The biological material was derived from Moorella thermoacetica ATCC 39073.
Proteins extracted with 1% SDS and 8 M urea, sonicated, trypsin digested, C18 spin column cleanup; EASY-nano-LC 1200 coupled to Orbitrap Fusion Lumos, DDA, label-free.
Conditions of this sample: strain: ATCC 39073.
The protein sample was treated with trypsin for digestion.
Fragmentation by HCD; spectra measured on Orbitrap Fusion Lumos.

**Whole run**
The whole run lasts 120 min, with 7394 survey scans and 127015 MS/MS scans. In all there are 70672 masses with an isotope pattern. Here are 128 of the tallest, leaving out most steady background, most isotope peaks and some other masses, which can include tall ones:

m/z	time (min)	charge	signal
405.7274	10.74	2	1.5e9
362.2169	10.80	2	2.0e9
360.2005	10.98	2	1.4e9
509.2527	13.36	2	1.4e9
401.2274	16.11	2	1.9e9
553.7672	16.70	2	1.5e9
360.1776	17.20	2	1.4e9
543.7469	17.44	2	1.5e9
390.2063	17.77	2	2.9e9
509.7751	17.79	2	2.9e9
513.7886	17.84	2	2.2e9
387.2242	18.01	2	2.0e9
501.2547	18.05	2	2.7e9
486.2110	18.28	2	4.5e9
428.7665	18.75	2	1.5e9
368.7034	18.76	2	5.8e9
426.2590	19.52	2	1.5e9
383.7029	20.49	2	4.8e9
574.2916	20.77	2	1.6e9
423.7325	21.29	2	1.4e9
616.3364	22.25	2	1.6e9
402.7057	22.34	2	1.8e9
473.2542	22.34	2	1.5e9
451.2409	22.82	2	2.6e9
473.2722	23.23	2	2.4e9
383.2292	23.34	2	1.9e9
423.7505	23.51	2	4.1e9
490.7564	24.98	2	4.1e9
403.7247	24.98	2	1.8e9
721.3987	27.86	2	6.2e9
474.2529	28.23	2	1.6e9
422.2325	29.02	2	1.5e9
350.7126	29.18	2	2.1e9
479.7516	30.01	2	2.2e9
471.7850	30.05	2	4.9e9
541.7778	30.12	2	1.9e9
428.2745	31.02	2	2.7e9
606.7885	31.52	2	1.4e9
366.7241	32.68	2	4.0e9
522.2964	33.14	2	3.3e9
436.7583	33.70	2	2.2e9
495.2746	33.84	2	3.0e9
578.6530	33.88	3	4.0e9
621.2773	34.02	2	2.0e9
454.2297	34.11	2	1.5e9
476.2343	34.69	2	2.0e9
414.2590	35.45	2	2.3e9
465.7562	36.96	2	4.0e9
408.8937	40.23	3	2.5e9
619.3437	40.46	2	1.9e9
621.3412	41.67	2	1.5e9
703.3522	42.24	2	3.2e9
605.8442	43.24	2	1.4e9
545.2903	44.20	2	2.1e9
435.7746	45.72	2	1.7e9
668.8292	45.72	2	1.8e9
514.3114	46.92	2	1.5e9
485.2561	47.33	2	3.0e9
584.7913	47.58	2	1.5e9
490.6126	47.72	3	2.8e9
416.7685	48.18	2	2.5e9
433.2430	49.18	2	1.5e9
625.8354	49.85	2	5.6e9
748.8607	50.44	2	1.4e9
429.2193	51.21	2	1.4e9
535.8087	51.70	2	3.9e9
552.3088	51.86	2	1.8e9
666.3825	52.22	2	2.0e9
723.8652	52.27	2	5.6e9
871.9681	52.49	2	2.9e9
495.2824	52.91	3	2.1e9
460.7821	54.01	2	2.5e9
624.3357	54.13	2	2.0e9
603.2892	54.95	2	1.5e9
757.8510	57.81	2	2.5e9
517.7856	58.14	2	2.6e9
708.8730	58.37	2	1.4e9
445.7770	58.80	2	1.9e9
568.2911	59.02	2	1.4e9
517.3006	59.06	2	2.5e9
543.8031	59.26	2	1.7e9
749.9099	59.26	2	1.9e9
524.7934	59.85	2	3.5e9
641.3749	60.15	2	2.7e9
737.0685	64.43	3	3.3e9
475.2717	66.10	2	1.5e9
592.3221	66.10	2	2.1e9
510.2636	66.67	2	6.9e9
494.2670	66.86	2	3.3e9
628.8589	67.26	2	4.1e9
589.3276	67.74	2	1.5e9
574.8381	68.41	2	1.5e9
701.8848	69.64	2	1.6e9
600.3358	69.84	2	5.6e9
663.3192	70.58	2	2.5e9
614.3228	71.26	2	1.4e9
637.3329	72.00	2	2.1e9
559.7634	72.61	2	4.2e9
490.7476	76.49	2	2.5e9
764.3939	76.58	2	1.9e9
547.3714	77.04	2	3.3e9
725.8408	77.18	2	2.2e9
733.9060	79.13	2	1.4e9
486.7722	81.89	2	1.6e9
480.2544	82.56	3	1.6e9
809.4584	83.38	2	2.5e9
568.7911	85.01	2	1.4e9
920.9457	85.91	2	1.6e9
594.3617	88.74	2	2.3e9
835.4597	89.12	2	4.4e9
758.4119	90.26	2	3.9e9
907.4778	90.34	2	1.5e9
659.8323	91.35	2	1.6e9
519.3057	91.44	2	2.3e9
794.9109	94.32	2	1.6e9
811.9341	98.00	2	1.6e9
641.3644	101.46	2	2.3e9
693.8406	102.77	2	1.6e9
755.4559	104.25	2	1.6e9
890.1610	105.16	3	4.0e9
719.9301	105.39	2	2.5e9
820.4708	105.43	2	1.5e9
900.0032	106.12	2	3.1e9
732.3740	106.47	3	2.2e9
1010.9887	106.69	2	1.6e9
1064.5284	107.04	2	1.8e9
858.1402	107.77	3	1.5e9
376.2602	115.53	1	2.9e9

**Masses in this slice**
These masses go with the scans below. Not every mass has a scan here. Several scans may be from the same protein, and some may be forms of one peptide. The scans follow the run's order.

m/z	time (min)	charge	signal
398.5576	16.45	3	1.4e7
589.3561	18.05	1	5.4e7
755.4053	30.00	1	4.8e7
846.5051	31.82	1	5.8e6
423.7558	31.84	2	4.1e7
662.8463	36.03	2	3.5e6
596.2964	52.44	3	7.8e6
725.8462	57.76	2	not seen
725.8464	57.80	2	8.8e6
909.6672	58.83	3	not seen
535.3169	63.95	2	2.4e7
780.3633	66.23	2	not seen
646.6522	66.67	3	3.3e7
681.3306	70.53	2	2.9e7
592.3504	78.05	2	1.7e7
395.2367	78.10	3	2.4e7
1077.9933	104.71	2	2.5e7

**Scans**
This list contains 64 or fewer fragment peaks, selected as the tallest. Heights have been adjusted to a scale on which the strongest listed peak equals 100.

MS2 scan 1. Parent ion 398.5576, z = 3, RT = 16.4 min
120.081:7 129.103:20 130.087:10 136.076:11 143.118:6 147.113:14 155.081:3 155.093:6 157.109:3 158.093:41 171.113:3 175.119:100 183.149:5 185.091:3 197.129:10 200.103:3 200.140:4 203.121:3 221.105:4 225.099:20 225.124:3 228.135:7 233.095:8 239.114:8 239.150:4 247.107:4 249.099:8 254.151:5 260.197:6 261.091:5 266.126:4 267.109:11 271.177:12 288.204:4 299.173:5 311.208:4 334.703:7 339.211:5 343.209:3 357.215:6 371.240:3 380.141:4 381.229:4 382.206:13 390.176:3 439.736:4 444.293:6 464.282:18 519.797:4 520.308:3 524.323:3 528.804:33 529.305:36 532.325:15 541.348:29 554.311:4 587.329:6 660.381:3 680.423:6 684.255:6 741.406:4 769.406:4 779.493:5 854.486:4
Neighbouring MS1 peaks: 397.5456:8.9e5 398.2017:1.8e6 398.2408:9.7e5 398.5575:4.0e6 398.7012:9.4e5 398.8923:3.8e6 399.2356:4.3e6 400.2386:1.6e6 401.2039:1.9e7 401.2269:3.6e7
Putative peptide: HEMVRPGVIR
Conf.: confident, 99%
Identified fragments: 155.08 [internal PG] | 157.11 [y1-H2O] | 158.09 [y1-NH3] | 175.12 [y1] | 233.10 [internal EM-CO] | 239.11 [a2] | 249.10 [b2-H2O] | 254.15 [internal PGV] | 261.09 [internal EM] | 267.11 [b2] | 271.18 [y5 2+] | 288.20 [y2] | 380.14 [b3-H2O] | 444.29 [y4] | 464.28 [y8 2+] | 519.80 [y9-H2O 2+] | 524.32 [y5-NH3] | 528.80 [y9 2+] | 529.31 [y9 2+ M+1] | 541.35 [y5] | 680.42 [y6-NH3] | 779.49 [y7-NH3]

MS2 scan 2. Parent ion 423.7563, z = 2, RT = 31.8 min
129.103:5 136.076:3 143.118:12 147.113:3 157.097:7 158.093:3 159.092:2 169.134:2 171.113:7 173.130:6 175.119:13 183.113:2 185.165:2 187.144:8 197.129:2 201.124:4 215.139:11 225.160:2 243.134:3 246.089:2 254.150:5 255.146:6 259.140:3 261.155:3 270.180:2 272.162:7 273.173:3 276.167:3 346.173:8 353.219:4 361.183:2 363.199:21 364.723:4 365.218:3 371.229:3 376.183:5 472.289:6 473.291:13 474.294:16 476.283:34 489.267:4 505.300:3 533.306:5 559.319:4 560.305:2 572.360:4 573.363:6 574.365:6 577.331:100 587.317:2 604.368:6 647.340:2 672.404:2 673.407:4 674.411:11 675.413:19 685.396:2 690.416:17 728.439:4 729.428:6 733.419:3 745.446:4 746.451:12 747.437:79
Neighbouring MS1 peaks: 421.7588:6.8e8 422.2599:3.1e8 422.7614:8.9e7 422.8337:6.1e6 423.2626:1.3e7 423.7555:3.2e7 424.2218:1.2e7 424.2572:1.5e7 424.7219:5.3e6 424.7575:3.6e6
Putative peptide: VGITISTR
Conf.: confident, 99%
Identified fragments: 129.10 [a2] | 143.12 [internal GI-CO] | 157.10 [b2] | 158.09 [y1-NH3] | 171.11 [internal GI] | 173.13 [internal IS-CO] | 175.12 [y1] | 183.11 [internal IS-H2O] | 187.14 [internal IT-CO] | 197.13 [internal IT-H2O] | 201.12 [internal IS] | 215.14 [internal IT] | 254.15 [internal GIT-H2O] | 259.14 [y2-NH3] | 270.18 [b3] | 272.16 [internal GIT] | 276.17 [y2] | 346.17 [y3-NH3] | 353.22 [b4-H2O] | 363.20 [y3] | 365.22 [y7-H2O 2+] | 371.23 [b4] | 476.28 [y4] | 559.32 [y5-H2O] | 560.31 [y5-NH3] | 577.33 [y5] | 690.42 [y6] | 729.43 [y7-H2O] | 747.44 [y7]

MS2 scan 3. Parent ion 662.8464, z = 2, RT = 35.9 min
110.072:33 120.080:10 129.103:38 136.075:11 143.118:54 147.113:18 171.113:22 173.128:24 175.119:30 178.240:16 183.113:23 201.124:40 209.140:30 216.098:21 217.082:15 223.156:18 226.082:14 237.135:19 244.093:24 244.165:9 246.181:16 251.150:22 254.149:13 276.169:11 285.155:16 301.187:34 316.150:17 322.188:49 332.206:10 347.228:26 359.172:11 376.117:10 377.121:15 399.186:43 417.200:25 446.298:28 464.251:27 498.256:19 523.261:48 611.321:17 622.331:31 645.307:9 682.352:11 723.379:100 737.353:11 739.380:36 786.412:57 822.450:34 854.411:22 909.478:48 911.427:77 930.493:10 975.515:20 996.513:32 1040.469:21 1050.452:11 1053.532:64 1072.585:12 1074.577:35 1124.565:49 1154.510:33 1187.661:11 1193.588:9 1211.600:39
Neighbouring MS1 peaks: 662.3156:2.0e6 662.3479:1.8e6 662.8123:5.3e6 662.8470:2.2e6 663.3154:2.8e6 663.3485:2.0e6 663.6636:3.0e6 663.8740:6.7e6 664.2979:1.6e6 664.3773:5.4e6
Putative peptide: ISAGSSVTVGGYAR
Conf.: confident, 99%
Identified fragments: 136.08 [imm Y] | 173.13 [a2] | 175.12 [y1] | 183.11 [b2-H2O] | 201.12 [b2] | 216.10 [internal SAG] | 244.17 [a3] | 254.15 [b3-H2O] | 523.26 [y5] | 622.33 [y6] | 723.38 [y7] | 822.45 [y8] | 909.48 [y9] | 996.51 [y10] | 1053.53 [y11] | 1124.57 [y12] | 1193.59 [y13-H2O] | 1211.60 [y13]

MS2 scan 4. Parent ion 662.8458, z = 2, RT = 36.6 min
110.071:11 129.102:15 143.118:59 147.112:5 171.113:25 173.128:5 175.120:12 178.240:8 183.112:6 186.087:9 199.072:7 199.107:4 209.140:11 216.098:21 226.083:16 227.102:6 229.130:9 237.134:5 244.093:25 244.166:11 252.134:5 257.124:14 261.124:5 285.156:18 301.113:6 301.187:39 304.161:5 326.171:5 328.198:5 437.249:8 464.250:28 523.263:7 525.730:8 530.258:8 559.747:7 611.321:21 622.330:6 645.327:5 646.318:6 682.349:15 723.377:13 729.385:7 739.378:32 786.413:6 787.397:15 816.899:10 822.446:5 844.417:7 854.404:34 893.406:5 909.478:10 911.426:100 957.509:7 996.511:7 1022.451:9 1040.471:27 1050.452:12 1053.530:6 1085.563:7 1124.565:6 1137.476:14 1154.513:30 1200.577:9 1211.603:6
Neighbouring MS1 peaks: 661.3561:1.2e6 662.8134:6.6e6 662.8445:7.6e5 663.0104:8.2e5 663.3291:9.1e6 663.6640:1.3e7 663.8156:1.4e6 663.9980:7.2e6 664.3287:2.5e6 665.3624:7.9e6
The same precursor as scan 3. The peaks in common include scan 3's y6, y7, y8, y9, y10, y11, y12 and y13.
Putative peptide: ISAGSSVTVGGYAR
Conf.: probable, 90%
Identified fragments: 173.13 [a2] | 175.12 [y1] | 183.11 [b2-H2O] | 229.13 [y2-NH3] | 244.17 [a3] | 523.26 [y5] | 622.33 [y6] | 723.38 [y7] | 822.45 [y8] | 909.48 [y9] | 996.51 [y10] | 1053.53 [y11] | 1124.57 [y12] | 1211.60 [y13]

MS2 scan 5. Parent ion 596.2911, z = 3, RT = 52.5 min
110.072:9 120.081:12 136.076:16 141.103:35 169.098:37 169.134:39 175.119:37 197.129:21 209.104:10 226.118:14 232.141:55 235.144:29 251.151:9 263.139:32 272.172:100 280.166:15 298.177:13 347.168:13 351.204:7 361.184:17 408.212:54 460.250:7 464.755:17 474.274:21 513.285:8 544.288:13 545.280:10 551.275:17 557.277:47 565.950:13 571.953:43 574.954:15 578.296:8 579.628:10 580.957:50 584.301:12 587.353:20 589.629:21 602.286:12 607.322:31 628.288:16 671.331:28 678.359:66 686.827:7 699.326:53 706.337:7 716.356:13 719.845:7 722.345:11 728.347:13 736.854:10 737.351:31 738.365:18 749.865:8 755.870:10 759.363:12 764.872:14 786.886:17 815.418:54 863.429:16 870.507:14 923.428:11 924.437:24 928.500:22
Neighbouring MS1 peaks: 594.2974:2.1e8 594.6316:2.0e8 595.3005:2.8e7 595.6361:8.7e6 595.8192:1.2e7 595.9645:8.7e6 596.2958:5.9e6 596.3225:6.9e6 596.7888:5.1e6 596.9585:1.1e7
Putative peptide: ARPDGMAPQFEISDPR
Conf.: probable, 85%
Identified fragments: 120.08 [imm F] | 175.12 [y1] | 272.17 [y2] | 628.29 [b6] | 671.33 [a7] | 699.33 [b7] | 716.36 [y6] | 863.43 [y7] | 924.44 [b9]

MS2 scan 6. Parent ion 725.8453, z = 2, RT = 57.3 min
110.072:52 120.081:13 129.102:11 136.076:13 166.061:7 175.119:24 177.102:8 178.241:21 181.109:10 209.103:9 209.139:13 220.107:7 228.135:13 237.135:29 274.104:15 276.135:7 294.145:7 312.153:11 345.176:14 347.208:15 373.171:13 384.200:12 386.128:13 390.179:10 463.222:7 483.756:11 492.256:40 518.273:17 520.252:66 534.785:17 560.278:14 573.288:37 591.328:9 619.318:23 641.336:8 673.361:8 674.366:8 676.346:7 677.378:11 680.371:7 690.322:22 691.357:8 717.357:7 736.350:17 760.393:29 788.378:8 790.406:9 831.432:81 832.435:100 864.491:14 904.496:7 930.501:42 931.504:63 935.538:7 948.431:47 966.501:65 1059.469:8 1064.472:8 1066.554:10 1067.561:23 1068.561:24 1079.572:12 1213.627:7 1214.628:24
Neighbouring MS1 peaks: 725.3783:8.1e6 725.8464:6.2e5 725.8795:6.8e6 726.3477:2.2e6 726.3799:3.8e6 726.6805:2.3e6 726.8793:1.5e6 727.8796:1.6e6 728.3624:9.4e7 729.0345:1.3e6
Putative peptide: IGGFQPDYPVDDK
Conf.: likely, 80%
Identified fragments: 120.08 [imm F] | 129.10 [y1-H2O] | 136.08 [imm Y] | 228.14 [b3] | 573.29 [y5] | 736.35 [y6] | 948.43 [y8] | 1059.47 [y9-NH3]

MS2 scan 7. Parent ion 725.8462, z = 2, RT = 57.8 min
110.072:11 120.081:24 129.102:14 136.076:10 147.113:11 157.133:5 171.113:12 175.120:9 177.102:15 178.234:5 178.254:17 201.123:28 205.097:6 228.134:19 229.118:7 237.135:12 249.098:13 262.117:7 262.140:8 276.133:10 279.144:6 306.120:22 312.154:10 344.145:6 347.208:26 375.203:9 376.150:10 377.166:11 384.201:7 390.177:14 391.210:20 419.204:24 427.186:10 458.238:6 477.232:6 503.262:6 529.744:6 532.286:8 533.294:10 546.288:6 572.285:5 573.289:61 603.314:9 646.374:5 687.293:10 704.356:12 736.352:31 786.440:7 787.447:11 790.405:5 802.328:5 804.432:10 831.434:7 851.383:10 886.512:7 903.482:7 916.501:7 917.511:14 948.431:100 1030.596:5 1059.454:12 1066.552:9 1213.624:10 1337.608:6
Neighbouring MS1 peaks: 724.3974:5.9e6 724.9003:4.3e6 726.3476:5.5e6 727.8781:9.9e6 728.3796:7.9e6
Putative peptide: IGGFQPDYPVDDK
Conf.: confident, 99%
Identified fragments: 120.08 [imm F] | 129.10 [y1-H2O] | 136.08 [imm Y] | 147.11 [y1] | 171.11 [b2] | 177.10 [internal GF-CO] | 205.10 [internal GF] | 228.13 [b3] | 262.12 [internal GGF] | 262.14 [y2] | 276.13 [internal FQ] | 312.15 [internal PVD] | 347.21 [a4] | 375.20 [b4] | 376.15 [internal PDY] | 377.17 [y3] | 390.18 [internal GGFQ] | 427.19 [internal PVDD] | 503.26 [b5] | 529.74 [y9-H2O 2+] | 573.29 [y5] | 736.35 [y6] | 851.38 [y7] | 948.43 [y8] | 1337.61 [y12]

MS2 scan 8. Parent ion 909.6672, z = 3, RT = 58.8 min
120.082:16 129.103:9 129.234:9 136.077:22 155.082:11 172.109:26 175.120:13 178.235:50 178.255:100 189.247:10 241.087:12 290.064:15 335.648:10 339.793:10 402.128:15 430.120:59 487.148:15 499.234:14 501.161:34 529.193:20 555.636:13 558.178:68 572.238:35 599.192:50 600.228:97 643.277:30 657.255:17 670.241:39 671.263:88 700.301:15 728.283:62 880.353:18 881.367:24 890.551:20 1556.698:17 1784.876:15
Putative peptide: unknown

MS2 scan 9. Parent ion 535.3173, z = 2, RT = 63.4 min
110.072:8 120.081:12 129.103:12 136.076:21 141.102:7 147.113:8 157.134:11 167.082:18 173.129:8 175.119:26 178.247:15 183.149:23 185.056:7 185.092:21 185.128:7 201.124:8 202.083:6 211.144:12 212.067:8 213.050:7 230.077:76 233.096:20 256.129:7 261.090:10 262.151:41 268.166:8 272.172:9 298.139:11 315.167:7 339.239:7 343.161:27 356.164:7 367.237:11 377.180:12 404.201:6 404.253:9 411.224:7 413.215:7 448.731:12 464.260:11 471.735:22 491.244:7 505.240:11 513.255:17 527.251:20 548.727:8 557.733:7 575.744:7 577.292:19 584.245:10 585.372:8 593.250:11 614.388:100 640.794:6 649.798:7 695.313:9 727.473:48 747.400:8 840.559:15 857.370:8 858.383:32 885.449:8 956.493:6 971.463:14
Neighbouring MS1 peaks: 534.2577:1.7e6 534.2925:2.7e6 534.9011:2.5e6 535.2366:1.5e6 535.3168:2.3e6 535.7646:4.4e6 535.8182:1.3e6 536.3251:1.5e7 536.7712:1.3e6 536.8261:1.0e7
Putative peptide: DNILPLGVTK
Conf.: confident, 99%
Identified fragments: 129.10 [y1-H2O] | 147.11 [y1] | 202.08 [a2] | 212.07 [b2-H2O] | 213.05 [b2-NH3] | 230.08 [b2] | 268.17 [internal PLG] | 315.17 [a3] | 343.16 [b3] | 367.24 [internal PLGV] | 404.25 [y4] | 614.39 [y6] | 727.47 [y7] | 840.56 [y8]

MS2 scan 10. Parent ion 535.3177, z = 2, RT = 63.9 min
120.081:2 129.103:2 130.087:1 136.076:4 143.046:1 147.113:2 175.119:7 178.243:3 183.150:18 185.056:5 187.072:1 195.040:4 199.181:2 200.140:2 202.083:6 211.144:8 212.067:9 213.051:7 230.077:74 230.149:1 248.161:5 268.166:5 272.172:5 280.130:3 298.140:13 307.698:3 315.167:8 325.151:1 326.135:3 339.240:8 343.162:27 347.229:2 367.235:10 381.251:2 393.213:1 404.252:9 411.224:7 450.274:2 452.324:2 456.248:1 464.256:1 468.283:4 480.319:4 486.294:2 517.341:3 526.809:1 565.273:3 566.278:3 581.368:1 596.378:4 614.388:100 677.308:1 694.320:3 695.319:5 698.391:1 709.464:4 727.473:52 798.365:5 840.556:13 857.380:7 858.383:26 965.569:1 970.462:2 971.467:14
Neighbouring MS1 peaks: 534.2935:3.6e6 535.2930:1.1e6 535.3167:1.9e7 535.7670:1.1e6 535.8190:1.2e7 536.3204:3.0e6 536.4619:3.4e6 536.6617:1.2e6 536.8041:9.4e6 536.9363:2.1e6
The same precursor as scan 9. The peaks in common include scan 9's b2, b3, y1, y4, y6, y7 and y8.
Putative peptide: DNILPLGVTK
Conf.: confident, 99%
Identified fragments: 129.10 [y1-H2O] | 130.09 [y1-NH3] | 147.11 [y1] | 183.15 [internal LP-CO] | 202.08 [a2] | 211.14 [internal LP] | 212.07 [b2-H2O] | 213.05 [b2-NH3] | 230.08 [b2] | 230.15 [y2-H2O] | 248.16 [y2] | 268.17 [internal PLG] | 307.70 [y6 2+] | 315.17 [a3] | 325.15 [b3-H2O] | 326.14 [b3-NH3] | 343.16 [b3] | 347.23 [y3] | 367.24 [internal PLGV] | 381.25 [internal LPLG] | 404.25 [y4] | 456.25 [b4] | 468.28 [internal PLGVT] | 526.81 [precursor-NH3 2+] | 596.38 [y6-H2O] | 614.39 [y6] | 709.46 [y7-H2O] | 727.47 [y7] | 840.56 [y8]

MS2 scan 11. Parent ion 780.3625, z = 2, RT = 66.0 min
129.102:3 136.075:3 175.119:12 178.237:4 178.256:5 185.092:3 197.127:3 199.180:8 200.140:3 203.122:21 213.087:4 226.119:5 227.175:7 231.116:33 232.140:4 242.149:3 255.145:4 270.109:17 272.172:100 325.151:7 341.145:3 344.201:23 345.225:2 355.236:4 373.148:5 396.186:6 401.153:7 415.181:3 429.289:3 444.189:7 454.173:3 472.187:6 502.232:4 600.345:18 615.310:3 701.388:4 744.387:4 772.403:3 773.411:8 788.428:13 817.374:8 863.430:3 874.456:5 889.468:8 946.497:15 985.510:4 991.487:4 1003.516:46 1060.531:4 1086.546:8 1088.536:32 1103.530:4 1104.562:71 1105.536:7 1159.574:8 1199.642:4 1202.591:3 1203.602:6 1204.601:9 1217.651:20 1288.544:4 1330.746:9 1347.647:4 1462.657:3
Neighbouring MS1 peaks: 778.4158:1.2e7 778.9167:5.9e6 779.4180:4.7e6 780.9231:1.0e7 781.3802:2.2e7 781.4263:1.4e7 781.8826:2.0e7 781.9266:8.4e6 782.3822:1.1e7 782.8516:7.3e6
Relative to scan 5, the neutral mass is about 227.14 Da lighter. The peaks in common include that scan's y1, y2 and y7. Moved by the same mass: that scan's b6 to 401.15 (b4 here), b7 to 472.19 (b5 here).
Putative peptide: PDGMAPQFEISDPR
Conf.: confident, 99%
Identified fragments: 175.12 [y1] | 185.09 [a2] | 213.09 [b2] | 255.15 [y2-NH3] | 270.11 [b3] | 272.17 [y2] | 401.15 [b4] | 444.19 [a5] | 454.17 [b5-H2O] | 472.19 [b5] | 502.23 [internal PQFE] | 615.31 [internal PQFEI] | 863.43 [y7] | 991.49 [y8] | 1088.54 [y9] | 1159.57 [y10] | 1288.54 [b12] | 1347.65 [y12] | 1462.66 [y13]

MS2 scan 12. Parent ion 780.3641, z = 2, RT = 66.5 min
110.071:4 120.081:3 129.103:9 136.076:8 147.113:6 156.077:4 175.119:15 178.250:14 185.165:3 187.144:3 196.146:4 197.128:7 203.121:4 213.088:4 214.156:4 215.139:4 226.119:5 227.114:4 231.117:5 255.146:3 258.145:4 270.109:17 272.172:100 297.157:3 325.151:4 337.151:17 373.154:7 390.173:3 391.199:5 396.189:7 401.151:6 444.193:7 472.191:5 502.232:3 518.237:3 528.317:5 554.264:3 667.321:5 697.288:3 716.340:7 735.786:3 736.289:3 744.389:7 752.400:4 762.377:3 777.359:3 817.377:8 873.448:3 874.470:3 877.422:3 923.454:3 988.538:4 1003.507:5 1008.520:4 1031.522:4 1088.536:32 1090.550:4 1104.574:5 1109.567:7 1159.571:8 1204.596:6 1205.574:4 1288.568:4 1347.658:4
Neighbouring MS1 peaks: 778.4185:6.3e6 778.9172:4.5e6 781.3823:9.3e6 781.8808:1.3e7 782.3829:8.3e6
The same precursor as scan 11. Recurring here: scan 11's b4, b5, b12, y1, y2, y9, y10 and y12.
Putative peptide: PDGMAPQFEISDPR
Conf.: confident, 99%
Identified fragments: 120.08 [imm F] | 175.12 [y1] | 213.09 [b2] | 226.12 [internal PQ] | 255.15 [y2-NH3] | 270.11 [b3] | 272.17 [y2] | 297.16 [internal APQ] | 373.15 [a4] | 401.15 [b4] | 444.19 [a5] | 472.19 [b5] | 502.23 [internal PQFE] | 697.29 [b7] | 1088.54 [y9] | 1159.57 [y10] | 1288.57 [b12] | 1347.66 [y12]

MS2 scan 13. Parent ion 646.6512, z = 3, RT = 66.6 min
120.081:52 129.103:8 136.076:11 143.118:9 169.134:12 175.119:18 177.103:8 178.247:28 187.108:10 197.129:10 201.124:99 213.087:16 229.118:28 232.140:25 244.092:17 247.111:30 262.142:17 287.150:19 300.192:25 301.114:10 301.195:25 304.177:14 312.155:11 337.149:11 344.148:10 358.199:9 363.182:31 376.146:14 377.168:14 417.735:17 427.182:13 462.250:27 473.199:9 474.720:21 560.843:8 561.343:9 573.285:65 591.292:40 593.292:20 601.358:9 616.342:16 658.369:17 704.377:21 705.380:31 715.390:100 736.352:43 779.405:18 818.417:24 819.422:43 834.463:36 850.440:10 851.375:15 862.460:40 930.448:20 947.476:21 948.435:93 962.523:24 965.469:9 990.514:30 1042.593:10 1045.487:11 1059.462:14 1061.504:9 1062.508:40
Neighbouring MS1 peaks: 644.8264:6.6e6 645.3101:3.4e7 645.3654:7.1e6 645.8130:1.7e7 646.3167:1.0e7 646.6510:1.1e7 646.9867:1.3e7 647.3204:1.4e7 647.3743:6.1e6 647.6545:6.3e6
Compared with scan 7, the neutral mass is about 487.25 Da heavier. Shared peaks include that scan's y2, y3, y5, y6, y7 and y8. Shifted by that mass: scan 7's b2 to 658.37 (b6 here), b3 to 715.39 (b7 here), b4 to 862.46 (b8 here), b5 to 990.51 (b9 here).
Putative peptide: FRPSIGGFQPDYPVDDK
Conf.: confident, 99%
Identified fragments: 120.08 [imm F] | 129.10 [y1-H2O] | 136.08 [imm Y] | 262.14 [y2] | 287.15 [y5 2+] | 304.18 [b2] | 312.16 [internal PVD] | 358.20 [b7 2+] | 377.17 [y3] | 427.18 [internal PVDD] | 474.72 [y8 2+] | 573.29 [y5] | 593.29 [b11-NH3 2+] | 658.37 [b6] | 715.39 [b7] | 736.35 [y6] | 834.46 [a8] | 851.38 [y7] | 862.46 [b8] | 948.44 [y8] | 962.52 [a9] | 990.51 [b9] | 1059.46 [y9-NH3]
Probably mixed in: DLDQNLEVMGR, charge 2, m/z 645.31; its peaks: 175.12 [y1] | 229.12 [b2] | 232.14 [y2] | 344.15 [b3] | 363.18 [y3] | 462.25 [y4] | 591.29 [y5] | 704.38 [y6] | 818.42 [y7] | 1061.50 [y9]

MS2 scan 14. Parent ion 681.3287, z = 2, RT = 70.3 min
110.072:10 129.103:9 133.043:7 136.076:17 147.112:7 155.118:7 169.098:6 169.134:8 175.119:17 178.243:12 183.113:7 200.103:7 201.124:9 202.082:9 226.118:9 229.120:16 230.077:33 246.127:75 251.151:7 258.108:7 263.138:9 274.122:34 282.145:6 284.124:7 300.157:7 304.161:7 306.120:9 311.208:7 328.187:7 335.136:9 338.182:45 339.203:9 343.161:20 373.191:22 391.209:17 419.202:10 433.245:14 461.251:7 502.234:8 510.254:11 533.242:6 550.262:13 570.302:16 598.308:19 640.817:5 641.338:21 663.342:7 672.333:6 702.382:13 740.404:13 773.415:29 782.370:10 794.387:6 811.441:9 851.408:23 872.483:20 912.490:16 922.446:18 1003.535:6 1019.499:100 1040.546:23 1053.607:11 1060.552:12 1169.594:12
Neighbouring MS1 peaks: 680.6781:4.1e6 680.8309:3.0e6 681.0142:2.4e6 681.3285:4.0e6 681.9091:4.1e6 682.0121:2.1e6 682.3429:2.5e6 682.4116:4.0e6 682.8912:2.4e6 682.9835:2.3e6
Putative peptide: NDLPAGIMPDYR
Conf.: confident, 99%
Identified fragments: 136.08 [imm Y] | 175.12 [y1] | 202.08 [a2] | 226.12 [internal PAG] | 230.08 [b2] | 338.18 [y2] | 339.20 [internal LPAG] | 343.16 [b3] | 510.25 [y9 2+] | 550.26 [y4] | 663.34 [b7-H2O] | 794.39 [y6] | 851.41 [y7] | 922.45 [y8] | 1019.50 [y9]
Probably mixed in: C(cam)LVEVAAQEGATAVAHGATGK, charge 3, m/z 680.68; its peaks: 147.11 [y1] | 274.12 [b2] | 373.19 [b3] | 502.23 [b4] | 570.30 [y6] | 641.34 [y7] | 740.40 [y8] | 811.44 [y9] | 912.49 [y10] | 1040.55 [y12] | 1169.59 [y13]

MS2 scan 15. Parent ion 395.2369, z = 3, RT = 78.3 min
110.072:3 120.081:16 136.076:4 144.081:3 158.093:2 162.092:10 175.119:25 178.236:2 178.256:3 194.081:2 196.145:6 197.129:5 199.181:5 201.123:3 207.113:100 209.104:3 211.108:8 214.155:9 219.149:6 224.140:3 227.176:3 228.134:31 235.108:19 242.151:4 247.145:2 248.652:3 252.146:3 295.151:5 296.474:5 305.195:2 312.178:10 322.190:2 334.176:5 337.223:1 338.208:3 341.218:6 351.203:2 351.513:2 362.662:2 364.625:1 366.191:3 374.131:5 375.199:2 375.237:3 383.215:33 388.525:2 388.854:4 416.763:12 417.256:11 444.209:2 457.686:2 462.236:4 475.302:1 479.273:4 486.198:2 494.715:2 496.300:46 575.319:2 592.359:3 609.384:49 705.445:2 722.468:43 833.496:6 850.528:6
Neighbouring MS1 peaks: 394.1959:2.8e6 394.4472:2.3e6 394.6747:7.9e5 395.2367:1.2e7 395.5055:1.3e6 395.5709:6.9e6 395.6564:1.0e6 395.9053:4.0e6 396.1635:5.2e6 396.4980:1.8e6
Putative peptide: SFVQILLAHR
Conf.: confident, 99%
Identified fragments: 110.07 [imm H] | 120.08 [imm F] | 158.09 [y1-NH3] | 175.12 [y1] | 199.18 [internal IL-CO] | 207.11 [a2] | 209.10 [internal AH] | 214.16 [internal QI-CO] | 219.15 [internal FV-CO] | 227.18 [internal IL] | 228.13 [internal VQ] | 235.11 [b2] | 242.15 [internal QI] | 247.15 [internal FV] | 248.65 [y4 2+] | 295.15 [y2-NH3] | 305.20 [y5 2+] | 312.18 [y2] | 322.19 [internal LAH] | 334.18 [b3] | 341.22 [internal VQI] | 366.19 [y3-NH3] | 383.22 [y3] | 417.26 [y7-NH3 2+] | 462.24 [b4] | 475.30 [y8 2+] | 479.27 [y4-NH3] | 496.30 [y4] | 575.32 [b5] | 592.36 [y5-NH3] | 609.38 [y5] | 705.45 [y6-NH3] | 722.47 [y6] | 833.50 [y7-NH3] | 850.53 [y7]

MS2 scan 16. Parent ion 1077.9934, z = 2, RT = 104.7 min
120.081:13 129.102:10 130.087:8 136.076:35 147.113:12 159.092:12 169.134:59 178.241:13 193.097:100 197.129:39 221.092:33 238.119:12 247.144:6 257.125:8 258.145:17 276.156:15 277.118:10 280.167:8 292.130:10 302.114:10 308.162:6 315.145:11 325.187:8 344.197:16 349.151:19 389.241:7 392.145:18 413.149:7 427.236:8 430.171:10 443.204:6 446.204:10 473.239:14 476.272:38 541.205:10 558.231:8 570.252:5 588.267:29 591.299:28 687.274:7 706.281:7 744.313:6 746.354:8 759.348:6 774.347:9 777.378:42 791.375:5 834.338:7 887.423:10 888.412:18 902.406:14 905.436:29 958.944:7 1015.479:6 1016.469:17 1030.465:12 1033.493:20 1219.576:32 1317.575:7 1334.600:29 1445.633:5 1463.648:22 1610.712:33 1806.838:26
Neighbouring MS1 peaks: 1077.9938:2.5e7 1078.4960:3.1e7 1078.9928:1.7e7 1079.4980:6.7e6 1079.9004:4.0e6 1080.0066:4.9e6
Putative peptide: GYQPVFEDWQQWDSLEK
Conf.: confident, 99%
Identified fragments: 120.08 [imm F] | 129.10 [y1-H2O] | 130.09 [y1-NH3] | 136.08 [imm Y] | 147.11 [y1] | 159.09 [imm W] | 169.13 [internal PV-CO] | 193.10 [a2] | 197.13 [internal PV] | 221.09 [b2] | 247.14 [internal VF] | 257.13 [internal QQ] | 258.15 [y2-H2O] | 276.16 [y2] | 277.12 [internal FE] | 292.13 [internal YQ] | 302.11 [internal DW] | 315.15 [internal WQ] | 325.19 [internal QPV] | 344.20 [internal PVF] | 349.15 [b3] | 389.24 [y3] | 392.15 [internal FED] | 430.17 [internal DWQ] | 443.20 [internal WQQ] | 446.20 [b4] | 473.24 [internal PVFE] | 476.27 [y4] | 558.23 [internal DWQQ] | 588.27 [internal PVFED] | 591.30 [y5] | 774.35 [internal PVFEDW] | 777.38 [y6] | 887.42 [y7-H2O] | 888.41 [y7-NH3] | 905.44 [y7] | 958.94 [y15-H2O 2+] | 1015.48 [y8-H2O] | 1016.47 [y8-NH3] | 1033.49 [y8] | 1219.58 [y9] | 1317.58 [y10-NH3] | 1334.60 [y10] | 1445.63 [y11-H2O] | 1463.65 [y11] | 1610.71 [y12] | 1806.84 [y14]

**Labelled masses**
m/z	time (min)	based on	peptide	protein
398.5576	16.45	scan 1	HEMVRPGVIR	Dissimilatory sulfite reductase beta subunit (Q2RI08)
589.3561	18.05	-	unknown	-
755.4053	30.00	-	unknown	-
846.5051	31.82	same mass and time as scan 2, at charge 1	VGITISTR	Tyrosine lyase ThiH (Q2RHX3)
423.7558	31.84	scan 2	VGITISTR	Tyrosine lyase ThiH (Q2RHX3)
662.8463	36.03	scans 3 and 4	ISAGSSVTVGGYAR	Tyrosine lyase ThiH (Q2RHX3)
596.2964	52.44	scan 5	ARPDGMAPQFEISDPR	Tyrosine lyase ThiH (Q2RHX3)
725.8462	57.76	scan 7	IGGFQPDYPVDDK	Tyrosine lyase ThiH (Q2RHX3)
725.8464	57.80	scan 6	IGGFQPDYPVDDK (uncertain)	Tyrosine lyase ThiH (Q2RHX3), if the peptide is right
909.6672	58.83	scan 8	unknown	-
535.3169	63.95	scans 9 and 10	DNILPLGVTK	Tyrosine lyase ThiH (Q2RHX3)
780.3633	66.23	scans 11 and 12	PDGMAPQFEISDPR	Tyrosine lyase ThiH (Q2RHX3)
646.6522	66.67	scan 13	FRPSIGGFQPDYPVDDK	Tyrosine lyase ThiH (Q2RHX3)
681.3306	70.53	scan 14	NDLPAGIMPDYR	Dissimilatory sulfite reductase beta subunit (Q2RI08)
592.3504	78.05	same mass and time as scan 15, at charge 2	SFVQILLAHR	Tyrosine lyase ThiH (Q2RHX3)
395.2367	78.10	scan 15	SFVQILLAHR	Tyrosine lyase ThiH (Q2RHX3)
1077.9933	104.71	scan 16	GYQPVFEDWQQWDSLEK	Tyrosine lyase ThiH (Q2RHX3)

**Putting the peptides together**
- Scans 1 and 14: 2 peptides of Dissimilatory sulfite reductase beta subunit (Moth_1629, Q2RI08). These scans cover residues 3-14 and 31-40 of its 355 residues.
- Scans 2, 3, 4, 5, 7, 9, 10, 11, 12, 13, 15 and 16: 9 peptides of Tyrosine lyase ThiH (Moth_1664, Q2RHX3). These scans cover residues 259-285, 291-298, 305-342 and 355-371 of its 376 residues. Scan 6 may belong here too.